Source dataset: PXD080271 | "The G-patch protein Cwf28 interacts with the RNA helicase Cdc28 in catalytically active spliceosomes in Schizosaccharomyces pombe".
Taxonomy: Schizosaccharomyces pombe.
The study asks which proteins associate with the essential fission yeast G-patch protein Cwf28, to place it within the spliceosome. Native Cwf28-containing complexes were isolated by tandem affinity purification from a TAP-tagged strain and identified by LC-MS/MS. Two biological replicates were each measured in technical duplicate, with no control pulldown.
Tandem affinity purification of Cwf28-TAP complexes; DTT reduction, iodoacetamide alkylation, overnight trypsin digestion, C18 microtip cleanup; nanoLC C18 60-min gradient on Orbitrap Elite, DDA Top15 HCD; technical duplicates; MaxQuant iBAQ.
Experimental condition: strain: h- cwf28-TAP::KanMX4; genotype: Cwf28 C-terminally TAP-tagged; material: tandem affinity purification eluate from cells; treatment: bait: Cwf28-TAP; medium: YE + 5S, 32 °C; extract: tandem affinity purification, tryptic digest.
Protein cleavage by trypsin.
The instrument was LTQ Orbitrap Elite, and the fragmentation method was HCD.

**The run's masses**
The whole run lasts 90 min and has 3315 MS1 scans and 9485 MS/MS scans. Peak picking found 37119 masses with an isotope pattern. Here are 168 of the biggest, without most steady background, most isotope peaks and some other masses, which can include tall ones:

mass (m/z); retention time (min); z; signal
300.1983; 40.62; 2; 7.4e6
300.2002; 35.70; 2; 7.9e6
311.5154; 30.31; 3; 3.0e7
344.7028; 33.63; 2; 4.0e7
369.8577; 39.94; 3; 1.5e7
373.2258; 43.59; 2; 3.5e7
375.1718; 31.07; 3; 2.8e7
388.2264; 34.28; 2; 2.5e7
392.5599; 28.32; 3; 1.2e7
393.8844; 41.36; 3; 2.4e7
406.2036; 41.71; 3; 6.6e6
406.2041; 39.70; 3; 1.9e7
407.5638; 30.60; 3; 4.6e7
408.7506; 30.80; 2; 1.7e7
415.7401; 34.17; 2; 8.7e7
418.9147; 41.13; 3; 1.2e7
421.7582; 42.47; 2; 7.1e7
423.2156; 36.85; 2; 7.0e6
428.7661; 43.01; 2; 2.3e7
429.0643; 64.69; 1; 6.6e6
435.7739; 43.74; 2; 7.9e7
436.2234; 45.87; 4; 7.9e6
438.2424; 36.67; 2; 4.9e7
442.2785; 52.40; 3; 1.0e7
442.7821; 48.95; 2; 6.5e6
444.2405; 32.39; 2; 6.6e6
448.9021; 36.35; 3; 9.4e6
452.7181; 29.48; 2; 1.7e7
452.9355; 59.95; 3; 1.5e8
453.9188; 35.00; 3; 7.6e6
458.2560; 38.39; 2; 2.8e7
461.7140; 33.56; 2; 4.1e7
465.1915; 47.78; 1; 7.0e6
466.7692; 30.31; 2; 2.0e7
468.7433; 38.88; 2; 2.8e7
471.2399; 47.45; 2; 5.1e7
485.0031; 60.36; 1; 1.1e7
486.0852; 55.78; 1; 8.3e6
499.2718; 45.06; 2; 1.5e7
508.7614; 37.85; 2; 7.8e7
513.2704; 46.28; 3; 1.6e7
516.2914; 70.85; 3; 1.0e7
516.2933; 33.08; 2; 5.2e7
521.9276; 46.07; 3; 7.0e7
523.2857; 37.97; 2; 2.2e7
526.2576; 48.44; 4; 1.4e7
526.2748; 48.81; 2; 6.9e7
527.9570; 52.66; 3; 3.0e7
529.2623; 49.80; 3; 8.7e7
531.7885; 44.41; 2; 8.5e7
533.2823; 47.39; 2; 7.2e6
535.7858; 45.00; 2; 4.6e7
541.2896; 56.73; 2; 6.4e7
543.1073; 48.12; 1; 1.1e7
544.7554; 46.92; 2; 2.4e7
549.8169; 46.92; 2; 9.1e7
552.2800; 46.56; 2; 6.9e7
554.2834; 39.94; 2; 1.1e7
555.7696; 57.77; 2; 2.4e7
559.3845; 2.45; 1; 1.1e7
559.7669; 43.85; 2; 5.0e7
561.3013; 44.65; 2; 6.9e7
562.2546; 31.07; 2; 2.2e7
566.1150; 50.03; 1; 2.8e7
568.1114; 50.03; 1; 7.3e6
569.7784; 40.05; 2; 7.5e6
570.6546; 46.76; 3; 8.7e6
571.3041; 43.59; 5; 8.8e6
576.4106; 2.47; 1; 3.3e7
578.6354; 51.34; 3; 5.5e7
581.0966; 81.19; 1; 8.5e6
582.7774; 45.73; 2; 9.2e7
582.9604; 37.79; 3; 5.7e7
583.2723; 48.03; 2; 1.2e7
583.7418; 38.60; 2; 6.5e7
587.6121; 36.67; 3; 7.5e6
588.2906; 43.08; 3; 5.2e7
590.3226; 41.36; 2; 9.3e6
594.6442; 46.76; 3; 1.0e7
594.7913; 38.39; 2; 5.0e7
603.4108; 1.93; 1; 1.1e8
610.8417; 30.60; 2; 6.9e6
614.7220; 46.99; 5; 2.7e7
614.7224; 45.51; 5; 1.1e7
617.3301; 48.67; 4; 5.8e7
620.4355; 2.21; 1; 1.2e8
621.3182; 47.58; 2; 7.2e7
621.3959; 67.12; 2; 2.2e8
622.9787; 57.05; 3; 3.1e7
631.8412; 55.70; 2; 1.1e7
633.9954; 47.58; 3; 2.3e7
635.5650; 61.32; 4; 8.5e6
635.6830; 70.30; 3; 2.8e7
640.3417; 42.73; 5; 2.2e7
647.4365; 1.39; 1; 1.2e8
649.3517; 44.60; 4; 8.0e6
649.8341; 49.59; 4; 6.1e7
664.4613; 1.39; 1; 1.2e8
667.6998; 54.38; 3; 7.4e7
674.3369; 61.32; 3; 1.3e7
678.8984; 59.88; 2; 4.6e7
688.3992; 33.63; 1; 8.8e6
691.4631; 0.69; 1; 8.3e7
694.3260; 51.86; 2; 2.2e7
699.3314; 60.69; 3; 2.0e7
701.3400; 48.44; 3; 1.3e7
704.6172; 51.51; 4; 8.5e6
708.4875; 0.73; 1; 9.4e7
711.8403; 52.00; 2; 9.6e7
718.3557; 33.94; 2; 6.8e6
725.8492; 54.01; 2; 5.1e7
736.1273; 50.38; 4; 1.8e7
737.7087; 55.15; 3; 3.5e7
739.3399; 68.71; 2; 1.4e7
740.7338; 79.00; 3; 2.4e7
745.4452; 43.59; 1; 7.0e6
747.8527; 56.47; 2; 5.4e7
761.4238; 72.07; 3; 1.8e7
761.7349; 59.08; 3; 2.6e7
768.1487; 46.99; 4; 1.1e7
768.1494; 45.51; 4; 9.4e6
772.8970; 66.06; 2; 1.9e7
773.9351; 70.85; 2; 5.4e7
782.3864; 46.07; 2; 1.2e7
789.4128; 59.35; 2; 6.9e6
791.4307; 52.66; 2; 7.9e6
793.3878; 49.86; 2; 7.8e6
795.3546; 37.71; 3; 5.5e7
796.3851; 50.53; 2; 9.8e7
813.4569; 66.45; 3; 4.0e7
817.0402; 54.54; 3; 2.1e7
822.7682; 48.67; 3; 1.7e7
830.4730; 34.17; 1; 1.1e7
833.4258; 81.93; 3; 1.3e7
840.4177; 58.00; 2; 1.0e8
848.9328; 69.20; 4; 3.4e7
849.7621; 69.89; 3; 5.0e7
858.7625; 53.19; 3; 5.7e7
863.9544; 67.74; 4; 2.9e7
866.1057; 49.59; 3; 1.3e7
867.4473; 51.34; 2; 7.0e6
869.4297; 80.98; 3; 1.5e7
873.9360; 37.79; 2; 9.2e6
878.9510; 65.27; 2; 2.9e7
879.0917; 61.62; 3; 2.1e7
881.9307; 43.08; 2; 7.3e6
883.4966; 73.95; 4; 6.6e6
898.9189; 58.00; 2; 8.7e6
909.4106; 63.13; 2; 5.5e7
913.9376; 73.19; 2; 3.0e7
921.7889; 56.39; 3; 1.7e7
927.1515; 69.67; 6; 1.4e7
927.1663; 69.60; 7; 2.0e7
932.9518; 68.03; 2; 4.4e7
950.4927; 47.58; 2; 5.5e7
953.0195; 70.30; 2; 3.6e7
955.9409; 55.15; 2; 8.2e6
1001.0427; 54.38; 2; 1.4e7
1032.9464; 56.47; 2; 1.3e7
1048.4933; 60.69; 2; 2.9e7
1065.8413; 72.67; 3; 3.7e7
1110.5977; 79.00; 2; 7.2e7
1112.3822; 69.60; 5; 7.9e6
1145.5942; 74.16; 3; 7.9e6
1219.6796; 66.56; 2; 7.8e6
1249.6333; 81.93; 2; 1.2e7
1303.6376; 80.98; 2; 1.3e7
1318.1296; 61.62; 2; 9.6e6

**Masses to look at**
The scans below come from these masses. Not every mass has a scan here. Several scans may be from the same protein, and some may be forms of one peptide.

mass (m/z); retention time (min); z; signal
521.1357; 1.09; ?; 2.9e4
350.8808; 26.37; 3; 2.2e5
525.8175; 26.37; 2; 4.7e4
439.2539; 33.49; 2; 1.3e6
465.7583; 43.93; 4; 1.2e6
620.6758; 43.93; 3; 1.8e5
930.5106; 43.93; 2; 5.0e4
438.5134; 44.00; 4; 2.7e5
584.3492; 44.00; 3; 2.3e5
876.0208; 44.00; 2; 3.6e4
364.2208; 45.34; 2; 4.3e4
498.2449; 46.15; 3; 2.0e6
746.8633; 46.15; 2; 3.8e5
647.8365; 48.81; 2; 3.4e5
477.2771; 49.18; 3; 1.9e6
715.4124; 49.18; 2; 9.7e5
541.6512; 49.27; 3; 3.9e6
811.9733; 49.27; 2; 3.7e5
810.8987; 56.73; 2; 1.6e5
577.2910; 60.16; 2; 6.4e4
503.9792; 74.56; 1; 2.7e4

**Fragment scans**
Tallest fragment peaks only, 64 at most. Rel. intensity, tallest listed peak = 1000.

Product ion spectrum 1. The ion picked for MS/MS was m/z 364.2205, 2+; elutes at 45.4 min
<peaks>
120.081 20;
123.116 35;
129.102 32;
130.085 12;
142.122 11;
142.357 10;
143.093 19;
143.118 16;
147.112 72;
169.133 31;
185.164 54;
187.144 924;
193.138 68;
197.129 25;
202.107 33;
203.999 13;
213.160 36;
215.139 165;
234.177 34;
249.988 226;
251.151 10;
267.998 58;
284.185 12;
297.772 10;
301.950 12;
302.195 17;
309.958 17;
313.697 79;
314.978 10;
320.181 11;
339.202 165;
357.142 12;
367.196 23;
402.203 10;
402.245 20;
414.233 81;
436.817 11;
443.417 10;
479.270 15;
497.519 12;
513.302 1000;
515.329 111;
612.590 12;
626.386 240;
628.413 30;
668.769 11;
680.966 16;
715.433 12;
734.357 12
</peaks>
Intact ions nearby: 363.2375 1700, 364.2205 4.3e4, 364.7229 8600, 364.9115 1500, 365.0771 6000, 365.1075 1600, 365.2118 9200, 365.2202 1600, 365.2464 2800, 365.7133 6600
Peak annotations: none
Plausible peptides: unassigned

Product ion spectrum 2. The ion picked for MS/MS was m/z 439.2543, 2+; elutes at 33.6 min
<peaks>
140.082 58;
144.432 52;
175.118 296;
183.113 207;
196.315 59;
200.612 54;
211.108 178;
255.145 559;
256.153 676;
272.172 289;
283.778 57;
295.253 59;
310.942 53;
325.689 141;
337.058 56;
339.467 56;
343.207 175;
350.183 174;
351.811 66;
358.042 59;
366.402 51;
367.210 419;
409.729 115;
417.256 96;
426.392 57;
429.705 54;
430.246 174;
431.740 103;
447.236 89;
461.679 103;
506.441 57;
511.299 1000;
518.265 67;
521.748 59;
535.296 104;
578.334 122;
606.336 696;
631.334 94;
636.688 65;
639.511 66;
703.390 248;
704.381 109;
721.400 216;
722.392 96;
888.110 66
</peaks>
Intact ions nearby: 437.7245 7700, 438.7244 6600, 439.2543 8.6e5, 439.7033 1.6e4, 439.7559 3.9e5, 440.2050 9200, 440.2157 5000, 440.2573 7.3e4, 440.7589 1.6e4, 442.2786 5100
Peak annotations: 175.12 [y(1) +R] | 272.17 [y(2) +P] | 343.21 [y(3) +A] | 511.30 [y(5) +PA] | 256.15 [y(5)++] | 211.11 [b(2) +[Gln->pyro-Glu]-QV] | 367.21 [b(3) +R] | 535.30 [b(5) +PA] | 606.34 [b(6) +A] | 703.39 [b(7) +P] | 255.15 [y(2)-NH3] | 325.69 [y(6)-NH3++] | 350.18 [b(3)-NH3] | 447.24 [b(4)-NH3] | 183.11 [a(2)] | 430.25 [prec-H2O++]
Plausible peptides:
#1 [Gln->pyro-Glu]-QVRPAAPR (confident, 99%)

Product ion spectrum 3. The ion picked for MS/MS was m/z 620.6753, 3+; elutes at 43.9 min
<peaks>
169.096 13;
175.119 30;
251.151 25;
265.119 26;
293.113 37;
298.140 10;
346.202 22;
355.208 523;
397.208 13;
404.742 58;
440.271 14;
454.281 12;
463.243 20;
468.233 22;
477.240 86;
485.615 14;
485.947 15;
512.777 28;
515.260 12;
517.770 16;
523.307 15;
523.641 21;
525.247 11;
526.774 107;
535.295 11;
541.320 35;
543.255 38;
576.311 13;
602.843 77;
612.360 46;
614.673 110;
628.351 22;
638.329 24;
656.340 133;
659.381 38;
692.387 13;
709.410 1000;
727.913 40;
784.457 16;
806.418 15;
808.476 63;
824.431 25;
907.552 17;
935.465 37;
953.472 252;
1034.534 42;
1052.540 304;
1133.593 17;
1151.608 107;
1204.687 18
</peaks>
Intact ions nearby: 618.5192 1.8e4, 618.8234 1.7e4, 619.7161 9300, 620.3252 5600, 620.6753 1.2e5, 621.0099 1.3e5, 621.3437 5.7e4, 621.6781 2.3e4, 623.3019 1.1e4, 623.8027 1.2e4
Peak annotations: 175.12 [y(1) +R] | 440.27 [y(3) +HK] | 541.32 [y(4) +T] | 612.36 [y(5) +A] | 709.41 [y(6) +P] | 355.21 [y(6)++] | 808.48 [y(7) +V] | 404.74 [y(7)++] | 907.55 [y(8) +V] | 454.28 [y(8)++] | 1204.69 [y(11) +PAE] | 602.84 [y(11)++] | 659.38 [y(12)++ +L] | 727.91 [y(13)++ +H] | 485.62 [y(13)+++] | 784.46 [y(14)++ +L] | 293.11 [b(2) +EY] | 543.26 [b(4) +LH] | 656.34 [b(5) +L] | 824.43 [b(7) +PA] | 953.47 [b(8) +E] | 477.24 [b(8)++] | 1052.54 [b(9) +V] | 526.77 [b(9)++] | 1151.61 [b(10) +V] | 576.31 [b(10)++] | 523.31 [y(4)-H2O] | 692.39 [y(6)-NH3] | 346.20 [y(6)-H2O++] | 525.25 [b(4)-H2O] | 638.33 [b(5)-H2O] | 806.42 [b(7)-H2O] | 935.47 [b(8)-H2O] | 468.23 [b(8)-H2O++] | 1034.53 [b(9)-H2O] | 517.77 [b(9)-H2O++] | 1133.59 [b(10)-H2O] | 265.12 [a(2)] | 515.26 [a(4)] | 614.67 [prec-H2O+++] | 169.10 [internal PA] | 251.15 [internal LH] | 298.14 [internal PAE] | 397.21 [internal PAEV] | 535.30 [internal PATHK] | 485.95 [y(13)+++ iso1]
Plausible peptides:
#1 EYLHLPAEVVPATHKR (confident, 99%)

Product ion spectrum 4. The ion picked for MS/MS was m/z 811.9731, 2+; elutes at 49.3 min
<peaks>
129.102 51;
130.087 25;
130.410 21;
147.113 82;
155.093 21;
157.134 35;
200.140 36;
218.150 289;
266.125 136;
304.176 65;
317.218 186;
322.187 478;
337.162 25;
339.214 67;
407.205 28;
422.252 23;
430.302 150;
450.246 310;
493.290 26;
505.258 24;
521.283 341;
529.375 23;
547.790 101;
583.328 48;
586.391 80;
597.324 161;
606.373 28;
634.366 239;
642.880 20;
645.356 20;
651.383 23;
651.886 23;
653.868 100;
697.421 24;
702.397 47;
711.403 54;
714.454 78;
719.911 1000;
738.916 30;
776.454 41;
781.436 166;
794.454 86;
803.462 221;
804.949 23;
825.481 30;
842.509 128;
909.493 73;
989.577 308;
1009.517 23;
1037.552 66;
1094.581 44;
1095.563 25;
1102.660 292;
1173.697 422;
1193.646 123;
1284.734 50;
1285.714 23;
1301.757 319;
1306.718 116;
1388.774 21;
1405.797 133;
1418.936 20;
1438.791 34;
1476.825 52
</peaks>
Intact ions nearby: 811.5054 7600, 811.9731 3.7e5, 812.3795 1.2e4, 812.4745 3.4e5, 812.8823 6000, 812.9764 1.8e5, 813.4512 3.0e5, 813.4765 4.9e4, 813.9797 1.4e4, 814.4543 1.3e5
Peak annotations: 147.11 [y(1) +K] | 218.15 [y(2) +A] | 317.22 [y(3) +V] | 430.30 [y(4) +L] | 529.38 [y(5) +V] | 586.39 [y(6) +G] | 714.45 [y(7) +Q] | 842.51 [y(8) +Q] | 989.58 [y(9) +F] | 1102.66 [y(10) +L] | 1173.70 [y(11) +A] | 1301.76 [y(12) +Q] | 651.38 [y(12)++] | 719.91 [y(13)++ +H] | 776.45 [y(14)++ +I] | 322.19 [b(3) +AIH] | 450.25 [b(4) +Q] | 521.28 [b(5) +A] | 634.37 [b(6) +L] | 781.44 [b(7) +F] | 909.49 [b(8) +Q] | 1037.55 [b(9) +Q] | 1094.58 [b(10) +G] | 547.79 [b(10)++] | 1193.65 [b(11) +V] | 597.32 [b(11)++] | 1306.72 [b(12) +L] | 653.87 [b(12)++] | 1405.80 [b(13) +V] | 1476.83 [b(14) +A] | 738.92 [b(14)++] | 129.10 [y(1)-H2O] | 130.09 [y(1)-NH3] | 200.14 [y(2)-H2O] | 697.42 [y(7)-NH3] | 825.48 [y(8)-NH3] | 1284.73 [y(12)-NH3] | 711.40 [y(13)-NH3++] | 304.18 [b(3)-H2O] | 645.36 [b(12)-NH3++] | 1388.77 [b(13)-NH3] | 157.13 [a(2)] | 422.25 [a(4)] | 493.29 [a(5)] | 606.37 [a(6)] | 803.46 [prec-NH3++] | 266.13 [internal HQ] | 337.16 [internal HQA] | 651.89 [y(12)++ iso1]
Plausible peptides:
#1 AIHQALFQQGVLVAK (confident, 99%)

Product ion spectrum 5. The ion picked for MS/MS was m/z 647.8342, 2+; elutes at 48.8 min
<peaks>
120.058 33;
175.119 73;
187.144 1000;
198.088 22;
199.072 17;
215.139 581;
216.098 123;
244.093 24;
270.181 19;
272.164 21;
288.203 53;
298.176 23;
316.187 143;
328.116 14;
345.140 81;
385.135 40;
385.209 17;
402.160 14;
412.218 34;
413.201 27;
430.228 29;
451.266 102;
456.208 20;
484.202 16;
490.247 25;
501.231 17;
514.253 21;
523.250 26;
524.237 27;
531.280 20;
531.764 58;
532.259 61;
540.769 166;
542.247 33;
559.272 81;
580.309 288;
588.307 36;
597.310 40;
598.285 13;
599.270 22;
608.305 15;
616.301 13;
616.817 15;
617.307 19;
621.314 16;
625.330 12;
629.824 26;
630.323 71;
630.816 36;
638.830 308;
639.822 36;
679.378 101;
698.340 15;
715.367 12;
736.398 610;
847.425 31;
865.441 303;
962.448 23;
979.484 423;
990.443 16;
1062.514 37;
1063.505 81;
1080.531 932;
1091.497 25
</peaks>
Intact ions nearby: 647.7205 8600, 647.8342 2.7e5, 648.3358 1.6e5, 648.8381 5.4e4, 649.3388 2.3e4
Peak annotations: 175.12 [y(1) +R] | 288.20 [y(2) +L] | 451.27 [y(3) +Y] | 580.31 [y(4) +E] | 679.38 [y(5) +V] | 736.40 [y(6) +G] | 865.44 [y(7) +E] | 979.48 [y(8) +N] | 490.25 [y(8)++] | 1080.53 [y(9) +T] | 540.77 [y(9)++] | 597.31 [y(10)++ +L] | 215.14 [b(2) +TL] | 316.19 [b(3) +T] | 430.23 [b(4) +N] | 559.27 [b(5) +E] | 715.37 [b(7) +GV] | 847.43 [y(7)-H2O] | 962.45 [y(8)-NH3] | 1062.51 [y(9)-H2O] | 1063.51 [y(9)-NH3] | 531.76 [y(9)-H2O++] | 532.26 [y(9)-NH3++] | 588.31 [y(10)-H2O++] | 298.18 [b(3)-H2O] | 412.22 [b(4)-H2O] | 413.20 [b(4)-NH3] | 542.25 [b(5)-NH3] | 598.29 [b(6)-H2O] | 599.27 [b(6)-NH3] | 698.34 [b(7)-NH3] | 990.44 [b(9)-NH3] | 187.14 [a(2)] | 531.28 [a(5)] | 638.83 [prec-H2O++] | 198.09 [internal TN-H2O] | 216.10 [internal TN] | 244.09 [internal NE] | 345.14 [internal TNE] | 402.16 [internal TNEG]
Plausible peptides:
#1 TLTNEGVEYLR (confident, 99%)

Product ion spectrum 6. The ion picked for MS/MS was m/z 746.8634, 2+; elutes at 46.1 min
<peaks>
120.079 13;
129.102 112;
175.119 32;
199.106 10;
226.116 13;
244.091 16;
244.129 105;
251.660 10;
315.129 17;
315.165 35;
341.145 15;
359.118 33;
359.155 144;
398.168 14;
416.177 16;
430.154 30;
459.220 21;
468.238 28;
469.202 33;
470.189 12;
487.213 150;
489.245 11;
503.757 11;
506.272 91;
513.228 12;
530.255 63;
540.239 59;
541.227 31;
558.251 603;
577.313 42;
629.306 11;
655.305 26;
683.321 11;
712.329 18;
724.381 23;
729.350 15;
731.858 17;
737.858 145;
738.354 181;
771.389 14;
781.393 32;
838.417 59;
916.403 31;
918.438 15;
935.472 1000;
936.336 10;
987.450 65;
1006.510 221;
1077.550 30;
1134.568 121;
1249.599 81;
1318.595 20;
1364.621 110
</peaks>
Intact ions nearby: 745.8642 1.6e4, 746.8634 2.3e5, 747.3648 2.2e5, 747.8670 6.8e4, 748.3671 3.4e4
Peak annotations: 175.12 [y(1) +R] | 506.27 [y(4) +PSF] | 577.31 [y(5) +A] | 724.38 [y(6) +F] | 781.39 [y(7) +G] | 838.42 [y(8) +G] | 935.47 [y(9) +P] | 468.24 [y(9)++] | 1006.51 [y(10) +A] | 503.76 [y(10)++] | 1077.55 [y(11) +A] | 1134.57 [y(12) +G] | 1249.60 [y(13) +D] | 1364.62 [y(14) +D] | 244.13 [b(2) +KD] | 359.16 [b(3) +D] | 416.18 [b(4) +G] | 487.21 [b(5) +A] | 558.25 [b(6) +A] | 655.31 [b(7) +P] | 712.33 [b(8) +G] | 916.40 [b(10) +GF] | 987.45 [b(11) +A] | 1318.60 [b(14) +PSF] | 489.25 [y(4)-NH3] | 918.44 [y(9)-NH3] | 226.12 [b(2)-H2O] | 341.15 [b(3)-H2O] | 398.17 [b(4)-H2O] | 469.20 [b(5)-H2O] | 470.19 [b(5)-NH3] | 540.24 [b(6)-H2O] | 541.23 [b(6)-NH3] | 459.22 [a(5)] | 530.26 [a(6)] | 737.86 [prec-H2O++] | 738.35 [prec-NH3++] | 244.09 [internal DGA] | 315.13 [internal DGAA] | 359.12 [internal DDGA] | 120.08 [immonium F]
Plausible peptides:
#1 KDDGAAPGGFAPSFR (confident, 99%)

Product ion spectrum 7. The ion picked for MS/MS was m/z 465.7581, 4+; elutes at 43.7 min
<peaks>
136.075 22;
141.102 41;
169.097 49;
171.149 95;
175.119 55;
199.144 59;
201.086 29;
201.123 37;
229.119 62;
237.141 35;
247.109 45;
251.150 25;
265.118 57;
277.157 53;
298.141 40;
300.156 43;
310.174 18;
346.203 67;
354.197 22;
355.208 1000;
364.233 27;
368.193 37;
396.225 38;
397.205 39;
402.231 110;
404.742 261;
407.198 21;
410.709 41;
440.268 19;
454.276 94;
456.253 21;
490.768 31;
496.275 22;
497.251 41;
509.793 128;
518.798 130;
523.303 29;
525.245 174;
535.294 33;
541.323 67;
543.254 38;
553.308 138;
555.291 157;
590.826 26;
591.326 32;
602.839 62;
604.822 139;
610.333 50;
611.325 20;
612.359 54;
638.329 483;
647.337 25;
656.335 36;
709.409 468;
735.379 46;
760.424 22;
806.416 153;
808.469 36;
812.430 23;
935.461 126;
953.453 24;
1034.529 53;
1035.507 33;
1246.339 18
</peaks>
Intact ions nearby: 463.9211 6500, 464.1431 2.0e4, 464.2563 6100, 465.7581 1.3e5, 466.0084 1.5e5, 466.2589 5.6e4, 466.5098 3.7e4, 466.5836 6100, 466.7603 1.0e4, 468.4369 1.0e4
The same neutral mass as scan 3, at another charge and at about the same time. Shared peaks include that scan's y(4), y(5), y(6), y(6)++, y(7), y(7)++, y(8)++ and y(11)++.
Peak annotations: 175.12 [y(1) +R] | 440.27 [y(3) +HK] | 541.32 [y(4) +T] | 612.36 [y(5) +A] | 709.41 [y(6) +P] | 355.21 [y(6)++] | 237.14 [y(6)+++] | 808.47 [y(7) +V] | 404.74 [y(7)++] | 454.28 [y(8)++ +V] | 518.80 [y(9)++ +E] | 346.20 [y(9)+++] | 602.84 [y(11)++ +PA] | 402.23 [y(11)+++] | 523.30 [y(14)+++ +LHL] | 543.25 [b(4)] | 656.34 [b(5) +L] | 396.23 [y(7)-NH3++] | 509.79 [y(9)-H2O++] | 525.25 [b(4)-H2O] | 638.33 [b(5)-H2O] | 735.38 [b(6)-H2O] | 368.19 [b(6)-H2O++] | 806.42 [b(7)-H2O] | 935.46 [b(8)-H2O] | 1034.53 [b(9)-H2O] | 265.12 [a(2)] | 141.10 [internal PA-CO] | 169.10 [internal PA] | 171.15 [internal VV-CO] | 199.14 [internal VV] | 201.09 [internal AE] | 201.12 [internal EV-CO] | 229.12 [internal EV] | 251.15 [internal LH] | 298.14 [internal PAE] | 300.16 [internal AEV] | 364.23 [internal LHL] | 397.21 [internal PAEV] | 496.28 [internal PAEVV] | 535.29 [internal PATHK] | 136.08 [immonium Y]
Plausible peptides:
#1 EYLHLPAEVVPATHKR (confident, 99%)

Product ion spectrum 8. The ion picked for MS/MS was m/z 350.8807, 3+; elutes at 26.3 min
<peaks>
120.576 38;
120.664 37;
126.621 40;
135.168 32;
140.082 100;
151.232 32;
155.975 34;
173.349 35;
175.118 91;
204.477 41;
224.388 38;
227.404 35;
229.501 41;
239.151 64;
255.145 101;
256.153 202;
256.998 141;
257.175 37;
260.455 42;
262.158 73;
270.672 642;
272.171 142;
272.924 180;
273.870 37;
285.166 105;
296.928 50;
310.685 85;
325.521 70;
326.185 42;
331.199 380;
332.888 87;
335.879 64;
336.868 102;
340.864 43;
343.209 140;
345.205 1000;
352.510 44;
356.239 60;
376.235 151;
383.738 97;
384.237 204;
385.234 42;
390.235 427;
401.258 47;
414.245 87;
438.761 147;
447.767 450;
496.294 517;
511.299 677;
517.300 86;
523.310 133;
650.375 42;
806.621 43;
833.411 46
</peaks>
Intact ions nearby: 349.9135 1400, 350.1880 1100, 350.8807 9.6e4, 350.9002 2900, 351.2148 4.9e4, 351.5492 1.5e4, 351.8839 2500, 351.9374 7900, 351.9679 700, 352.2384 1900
Compared with scan 2, the neutral mass is about 173.13 Da heavier. Shared peaks include scan 2's y(1), y(2), y(3), y(5) and y(5)++. Shifted by that mass: scan 2's b(2) to 384.24 (b(3) here).
Peak annotations: 175.12 [y(1) +R] | 272.17 [y(2) +P] | 343.21 [y(3) +A] | 414.25 [y(4) +A] | 511.30 [y(5) +P] | 256.15 [y(5)++] | 383.74 [y(7)++ +VR] | 447.77 [y(8)++ +Q] | 285.17 [b(2) +RQ] | 384.24 [b(3) +V] | 270.67 [b(4)++ +R] | 390.24 [b(7)++ +PAA] | 438.76 [b(8)++ +P] | 255.15 [y(2)-NH3] | 326.19 [y(3)-NH3] | 650.38 [y(6)-NH3] | 523.31 [b(4)-NH3] | 262.16 [b(4)-NH3++] | 310.69 [b(5)-NH3++] | 257.18 [a(2)] | 356.24 [a(3)] | 345.21 [prec-NH3+++]
Plausible peptides:
#1 RQVRPAAPR (confident, 99%)

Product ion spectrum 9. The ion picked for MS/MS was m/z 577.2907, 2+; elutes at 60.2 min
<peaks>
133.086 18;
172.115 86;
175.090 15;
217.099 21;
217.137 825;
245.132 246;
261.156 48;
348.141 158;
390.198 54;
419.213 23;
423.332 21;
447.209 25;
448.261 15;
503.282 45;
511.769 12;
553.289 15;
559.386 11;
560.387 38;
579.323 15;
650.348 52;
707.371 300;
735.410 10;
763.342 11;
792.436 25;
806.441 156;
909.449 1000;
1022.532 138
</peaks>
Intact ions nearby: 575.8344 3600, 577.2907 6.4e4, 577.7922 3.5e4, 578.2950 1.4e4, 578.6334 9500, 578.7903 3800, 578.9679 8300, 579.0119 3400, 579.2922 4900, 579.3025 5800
Peak annotations: none
Plausible peptides: unassigned

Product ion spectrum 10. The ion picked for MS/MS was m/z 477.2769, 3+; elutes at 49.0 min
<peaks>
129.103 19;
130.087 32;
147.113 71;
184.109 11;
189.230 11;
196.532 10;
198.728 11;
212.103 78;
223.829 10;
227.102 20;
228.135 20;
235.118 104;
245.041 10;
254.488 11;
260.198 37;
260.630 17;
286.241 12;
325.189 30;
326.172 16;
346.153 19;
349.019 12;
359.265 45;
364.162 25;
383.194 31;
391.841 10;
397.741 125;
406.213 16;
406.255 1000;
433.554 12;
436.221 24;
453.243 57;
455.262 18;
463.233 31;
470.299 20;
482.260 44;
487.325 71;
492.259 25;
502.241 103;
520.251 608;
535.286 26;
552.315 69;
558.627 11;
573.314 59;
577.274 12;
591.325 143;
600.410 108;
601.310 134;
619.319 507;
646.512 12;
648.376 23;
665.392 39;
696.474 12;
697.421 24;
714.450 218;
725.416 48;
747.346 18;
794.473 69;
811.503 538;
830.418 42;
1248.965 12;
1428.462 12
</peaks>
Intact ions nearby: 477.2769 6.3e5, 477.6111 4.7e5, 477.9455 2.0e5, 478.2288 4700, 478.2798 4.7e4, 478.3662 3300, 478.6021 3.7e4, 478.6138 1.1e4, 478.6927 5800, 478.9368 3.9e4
Peak annotations: 147.11 [y(1) +K] | 260.20 [y(2) +I] | 359.27 [y(3) +V] | 487.33 [y(4) +Q] | 600.41 [y(5) +L] | 714.45 [y(6) +N] | 811.50 [y(7) +P] | 406.26 [y(7)++] | 235.12 [b(2) +HP] | 364.16 [b(3) +E] | 463.23 [b(4) +V] | 520.25 [b(5) +G] | 260.63 [b(5)++] | 619.32 [b(6) +V] | 830.42 [b(8) +PN] | 129.10 [y(1)-H2O] | 130.09 [y(1)-NH3] | 470.30 [y(4)-NH3] | 697.42 [y(6)-NH3] | 794.47 [y(7)-NH3] | 397.74 [y(7)-NH3++] | 346.15 [b(3)-H2O] | 502.24 [b(5)-H2O] | 601.31 [b(6)-H2O] | 492.26 [a(5)] | 591.33 [a(6)] | 184.11 [internal PN-CO] | 212.10 [internal PN] | 227.10 [internal PE] | 228.14 [internal NL] | 325.19 [internal PNL] | 326.17 [internal PEV] | 383.19 [internal PEVG] | 453.24 [internal PNLQ] | 455.26 [internal NLQV] | 482.26 [internal PEVGV] | 552.32 [internal PNLQV]
Plausible peptides:
#1 HPEVGVPNLQVIK (confident, 99%)

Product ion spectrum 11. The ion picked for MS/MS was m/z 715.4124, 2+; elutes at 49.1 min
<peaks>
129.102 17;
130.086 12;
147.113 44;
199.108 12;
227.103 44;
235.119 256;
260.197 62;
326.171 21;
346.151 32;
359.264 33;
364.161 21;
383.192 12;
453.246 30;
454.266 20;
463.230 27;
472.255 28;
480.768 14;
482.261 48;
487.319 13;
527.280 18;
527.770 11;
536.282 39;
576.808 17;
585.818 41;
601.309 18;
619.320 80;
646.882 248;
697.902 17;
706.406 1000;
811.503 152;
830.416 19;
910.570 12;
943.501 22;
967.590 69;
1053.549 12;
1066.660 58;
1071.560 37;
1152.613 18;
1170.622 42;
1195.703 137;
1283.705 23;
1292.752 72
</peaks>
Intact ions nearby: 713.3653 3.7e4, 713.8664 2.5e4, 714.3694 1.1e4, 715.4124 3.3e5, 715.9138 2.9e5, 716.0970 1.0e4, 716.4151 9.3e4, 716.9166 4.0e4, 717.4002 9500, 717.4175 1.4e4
The same neutral mass as scan 10, at another charge and at about the same time. Shared peaks include scan 10's b(4), b(6), b(8), y(1), y(2), y(3), y(4) and y(7).
Peak annotations: 147.11 [y(1) +K] | 260.20 [y(2) +I] | 359.26 [y(3) +V] | 487.32 [y(4) +Q] | 811.50 [y(7) +PNL] | 910.57 [y(8) +V] | 967.59 [y(9) +G] | 1066.66 [y(10) +V] | 1195.70 [y(11) +E] | 1292.75 [y(12) +P] | 646.88 [y(12)++] | 235.12 [b(2) +HP] | 364.16 [b(3) +E] | 463.23 [b(4) +V] | 619.32 [b(6) +GV] | 830.42 [b(8) +PN] | 943.50 [b(9) +L] | 472.26 [b(9)++] | 1071.56 [b(10) +Q] | 536.28 [b(10)++] | 1170.62 [b(11) +V] | 585.82 [b(11)++] | 1283.71 [b(12) +I] | 129.10 [y(1)-H2O] | 130.09 [y(1)-NH3] | 346.15 [b(3)-H2O] | 601.31 [b(6)-H2O] | 1053.55 [b(10)-H2O] | 527.28 [b(10)-H2O++] | 527.77 [b(10)-NH3++] | 1152.61 [b(11)-H2O] | 576.81 [b(11)-H2O++] | 706.41 [prec-H2O++] | 199.11 [internal PE-CO] | 227.10 [internal PE] | 326.17 [internal PEV] | 383.19 [internal PEVG] | 453.25 [internal PNLQ] | 482.26 [internal PEVGV]
Plausible peptides:
#1 HPEVGVPNLQVIK (confident, 99%)

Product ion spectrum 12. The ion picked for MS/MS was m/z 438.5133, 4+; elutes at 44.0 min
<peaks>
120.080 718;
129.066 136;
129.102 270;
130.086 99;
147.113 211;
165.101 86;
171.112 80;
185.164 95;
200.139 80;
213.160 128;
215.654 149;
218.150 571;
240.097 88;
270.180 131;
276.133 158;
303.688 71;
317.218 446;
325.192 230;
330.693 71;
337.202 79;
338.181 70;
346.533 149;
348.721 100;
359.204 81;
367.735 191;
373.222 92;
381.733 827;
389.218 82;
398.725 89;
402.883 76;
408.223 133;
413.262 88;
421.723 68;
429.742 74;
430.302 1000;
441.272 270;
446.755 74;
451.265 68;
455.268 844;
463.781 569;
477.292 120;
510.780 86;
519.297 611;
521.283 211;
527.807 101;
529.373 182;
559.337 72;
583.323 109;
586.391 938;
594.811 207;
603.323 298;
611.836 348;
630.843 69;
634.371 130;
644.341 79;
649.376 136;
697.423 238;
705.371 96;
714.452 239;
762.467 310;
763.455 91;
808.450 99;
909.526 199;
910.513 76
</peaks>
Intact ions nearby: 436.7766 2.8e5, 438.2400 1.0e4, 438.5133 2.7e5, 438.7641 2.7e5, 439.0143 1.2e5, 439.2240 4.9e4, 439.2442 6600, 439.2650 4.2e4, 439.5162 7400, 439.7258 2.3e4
Against scan 4, this peptide measures about 128.09 Da heavier. Recurring here: that scan's y(1), y(2), y(3), y(4), y(5), y(6) and y(7). Moved by the same mass, divided by the ion's charge: that scan's b(5) to 649.38 (b(6) here), b(6) to 762.47 (b(7) here), b(7) to 909.53 (b(8) here), b(10)++ to 611.84 (b(11)++ here).
Peak annotations: 147.11 [y(1) +K] | 218.15 [y(2) +A] | 317.22 [y(3) +V] | 430.30 [y(4) +L] | 215.65 [y(4)++] | 529.37 [y(5) +V] | 586.39 [y(6) +G] | 714.45 [y(7) +Q] | 200.14 [b(2) +KA] | 649.38 [b(6)] | 325.19 [b(6)++] | 762.47 [b(7) +L] | 381.73 [b(7)++] | 909.53 [b(8) +F] | 455.27 [b(8)++] | 519.30 [b(9)++ +Q] | 346.53 [b(9)+++] | 583.32 [b(10)++ +Q] | 389.22 [b(10)+++] | 611.84 [b(11)++ +G] | 408.22 [b(11)+++] | 129.10 [y(1)-H2O] | 130.09 [y(1)-NH3] | 697.42 [y(7)-NH3] | 373.22 [b(7)-NH3++] | 446.76 [b(8)-NH3++] | 510.78 [b(9)-NH3++] | 603.32 [b(11)-NH3++] | 171.11 [internal VA] | 185.16 [internal VL-CO] | 213.16 [internal VL] | 270.18 [internal GVL] | 276.13 [internal FQ] | 120.08 [immonium F]
Plausible peptides:
#1 KAIHQALFQQGVLVAK (confident, 99%)

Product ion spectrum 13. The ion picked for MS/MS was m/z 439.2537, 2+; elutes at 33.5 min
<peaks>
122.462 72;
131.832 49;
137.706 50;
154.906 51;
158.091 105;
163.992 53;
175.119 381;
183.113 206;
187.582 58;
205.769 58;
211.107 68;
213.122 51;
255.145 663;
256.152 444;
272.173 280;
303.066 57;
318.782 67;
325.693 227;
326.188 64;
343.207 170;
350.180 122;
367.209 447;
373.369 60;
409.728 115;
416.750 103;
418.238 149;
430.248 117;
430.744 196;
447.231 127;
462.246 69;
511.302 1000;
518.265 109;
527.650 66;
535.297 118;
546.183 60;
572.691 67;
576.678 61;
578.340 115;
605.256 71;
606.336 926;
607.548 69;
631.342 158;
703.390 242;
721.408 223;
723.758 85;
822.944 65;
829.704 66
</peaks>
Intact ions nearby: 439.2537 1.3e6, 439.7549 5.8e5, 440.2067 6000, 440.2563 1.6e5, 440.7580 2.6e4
The same precursor as scan 2 and at about the same time. Shared peaks include scan 2's b(5), b(6), b(7), y(1), y(2), y(3), y(5) and y(5)++.
Peak annotations: 175.12 [y(1) +R] | 272.17 [y(2) +P] | 343.21 [y(3) +A] | 511.30 [y(5) +PA] | 256.15 [y(5)++] | 211.11 [b(2) +[Gln->pyro-Glu]-QV] | 367.21 [b(3) +R] | 535.30 [b(5) +PA] | 606.34 [b(6) +A] | 703.39 [b(7) +P] | 158.09 [y(1)-NH3] | 255.15 [y(2)-NH3] | 326.19 [y(3)-NH3] | 325.69 [y(6)-NH3++] | 350.18 [b(3)-NH3] | 447.23 [b(4)-NH3] | 518.27 [b(5)-NH3] | 183.11 [a(2)] | 578.34 [a(6)] | 430.25 [prec-H2O++] | 430.74 [prec-NH3++]
Plausible peptides:
#1 [Gln->pyro-Glu]-QVRPAAPR (confident, 99%)

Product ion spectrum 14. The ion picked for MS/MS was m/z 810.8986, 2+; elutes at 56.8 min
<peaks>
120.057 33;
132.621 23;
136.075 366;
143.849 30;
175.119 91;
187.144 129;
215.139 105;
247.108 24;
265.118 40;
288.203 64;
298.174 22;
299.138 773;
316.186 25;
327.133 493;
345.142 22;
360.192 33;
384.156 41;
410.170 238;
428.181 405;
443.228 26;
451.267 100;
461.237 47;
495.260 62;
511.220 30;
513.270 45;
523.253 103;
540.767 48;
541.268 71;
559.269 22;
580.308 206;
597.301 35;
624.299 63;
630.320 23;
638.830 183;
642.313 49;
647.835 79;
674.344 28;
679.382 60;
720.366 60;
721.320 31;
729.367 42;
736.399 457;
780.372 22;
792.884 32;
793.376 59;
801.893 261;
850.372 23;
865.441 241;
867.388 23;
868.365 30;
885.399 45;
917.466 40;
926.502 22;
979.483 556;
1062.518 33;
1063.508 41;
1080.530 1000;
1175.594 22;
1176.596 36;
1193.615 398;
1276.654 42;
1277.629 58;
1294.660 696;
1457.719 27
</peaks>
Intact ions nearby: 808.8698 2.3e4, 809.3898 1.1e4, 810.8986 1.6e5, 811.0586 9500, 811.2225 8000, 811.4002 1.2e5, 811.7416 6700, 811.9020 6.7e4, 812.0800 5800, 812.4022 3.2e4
Against scan 5, this peptide measures about 326.13 Da heavier. Shared peaks include scan 5's y(3), y(4), y(5), y(6), y(7), y(8), y(9) and y(9)++. Shifted by that mass: scan 5's b(2) to 541.27 (b(4) here), b(3) to 642.31 (b(5) here), b(5) to 885.40 (b(7) here).
Peak annotations: 175.12 [y(1) +R] | 288.20 [y(2) +L] | 451.27 [y(3) +Y] | 580.31 [y(4) +E] | 679.38 [y(5) +V] | 736.40 [y(6) +G] | 865.44 [y(7) +E] | 979.48 [y(8) +N] | 1080.53 [y(9) +T] | 540.77 [y(9)++] | 1193.62 [y(10) +L] | 1294.66 [y(11) +T] | 647.84 [y(11)++] | 1457.72 [y(12) +Y] | 729.37 [y(12)++] | 327.13 [b(2) +YY] | 428.18 [b(3) +T] | 541.27 [b(4) +L] | 642.31 [b(5) +T] | 885.40 [b(7) +NE] | 360.19 [y(6)-NH3++] | 1062.52 [y(9)-H2O] | 1063.51 [y(9)-NH3] | 1175.59 [y(10)-H2O] | 1176.60 [y(10)-NH3] | 1276.65 [y(11)-H2O] | 1277.63 [y(11)-NH3] | 638.83 [y(11)-H2O++] | 720.37 [y(12)-H2O++] | 410.17 [b(3)-H2O] | 523.25 [b(4)-H2O] | 624.30 [b(5)-H2O] | 867.39 [b(7)-H2O] | 868.37 [b(7)-NH3] | 299.14 [a(2)] | 513.27 [a(4)] | 801.89 [prec-H2O++] | 187.14 [internal TL-CO] | 215.14 [internal TL] | 247.11 [internal YT-H2O] | 265.12 [internal YT] | 298.17 [internal TLT-H2O] | 316.19 [internal TLT] | 345.14 [internal TNE] | 136.08 [immonium Y]
Plausible peptides:
#1 YYTLTNEGVEYLR (confident, 99%)

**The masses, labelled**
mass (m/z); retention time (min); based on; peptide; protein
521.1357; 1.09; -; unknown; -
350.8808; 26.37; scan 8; RQVRPAAPR; rps1002
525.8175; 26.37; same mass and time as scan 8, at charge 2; RQVRPAAPR; rps1002
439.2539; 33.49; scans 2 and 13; [Gln->pyro-Glu]-QVRPAAPR; rps1002
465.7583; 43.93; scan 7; EYLHLPAEVVPATHKR; rps1002 (or a close relative)
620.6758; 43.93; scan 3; EYLHLPAEVVPATHKR; rps1002 (or a close relative)
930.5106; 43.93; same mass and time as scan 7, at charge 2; EYLHLPAEVVPATHKR; rps1002 (or a close relative)
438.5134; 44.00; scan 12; KAIHQALFQQGVLVAK; rps1002
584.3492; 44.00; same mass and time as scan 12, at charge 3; KAIHQALFQQGVLVAK; rps1002
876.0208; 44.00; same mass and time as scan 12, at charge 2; KAIHQALFQQGVLVAK; rps1002
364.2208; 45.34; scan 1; unknown; -
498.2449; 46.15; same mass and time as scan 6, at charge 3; KDDGAAPGGFAPSFR; rps1002
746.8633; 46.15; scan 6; KDDGAAPGGFAPSFR; rps1002
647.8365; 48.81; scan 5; TLTNEGVEYLR; rps1002 (or a close relative)
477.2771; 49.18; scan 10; HPEVGVPNLQVIK; rps1002 (or a close relative)
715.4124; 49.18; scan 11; HPEVGVPNLQVIK; rps1002 (or a close relative)
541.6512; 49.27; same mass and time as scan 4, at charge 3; AIHQALFQQGVLVAK; rps1002
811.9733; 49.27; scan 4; AIHQALFQQGVLVAK; rps1002
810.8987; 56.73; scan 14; YYTLTNEGVEYLR; rps1002 (or a close relative)
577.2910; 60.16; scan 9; unknown; -
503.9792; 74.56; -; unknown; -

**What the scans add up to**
- Scans 2, 3, 4, 5, 6, 7, 8, 10, 11, 12, 13 and 14: 9 peptides of Small ribosomal subunit protein eS10B (rps1002, O13614). These scans cover residues 9-24, 32-44, 65-101 and 124-138 of its 147 residues. 4 of the peptides could also come from a close relative.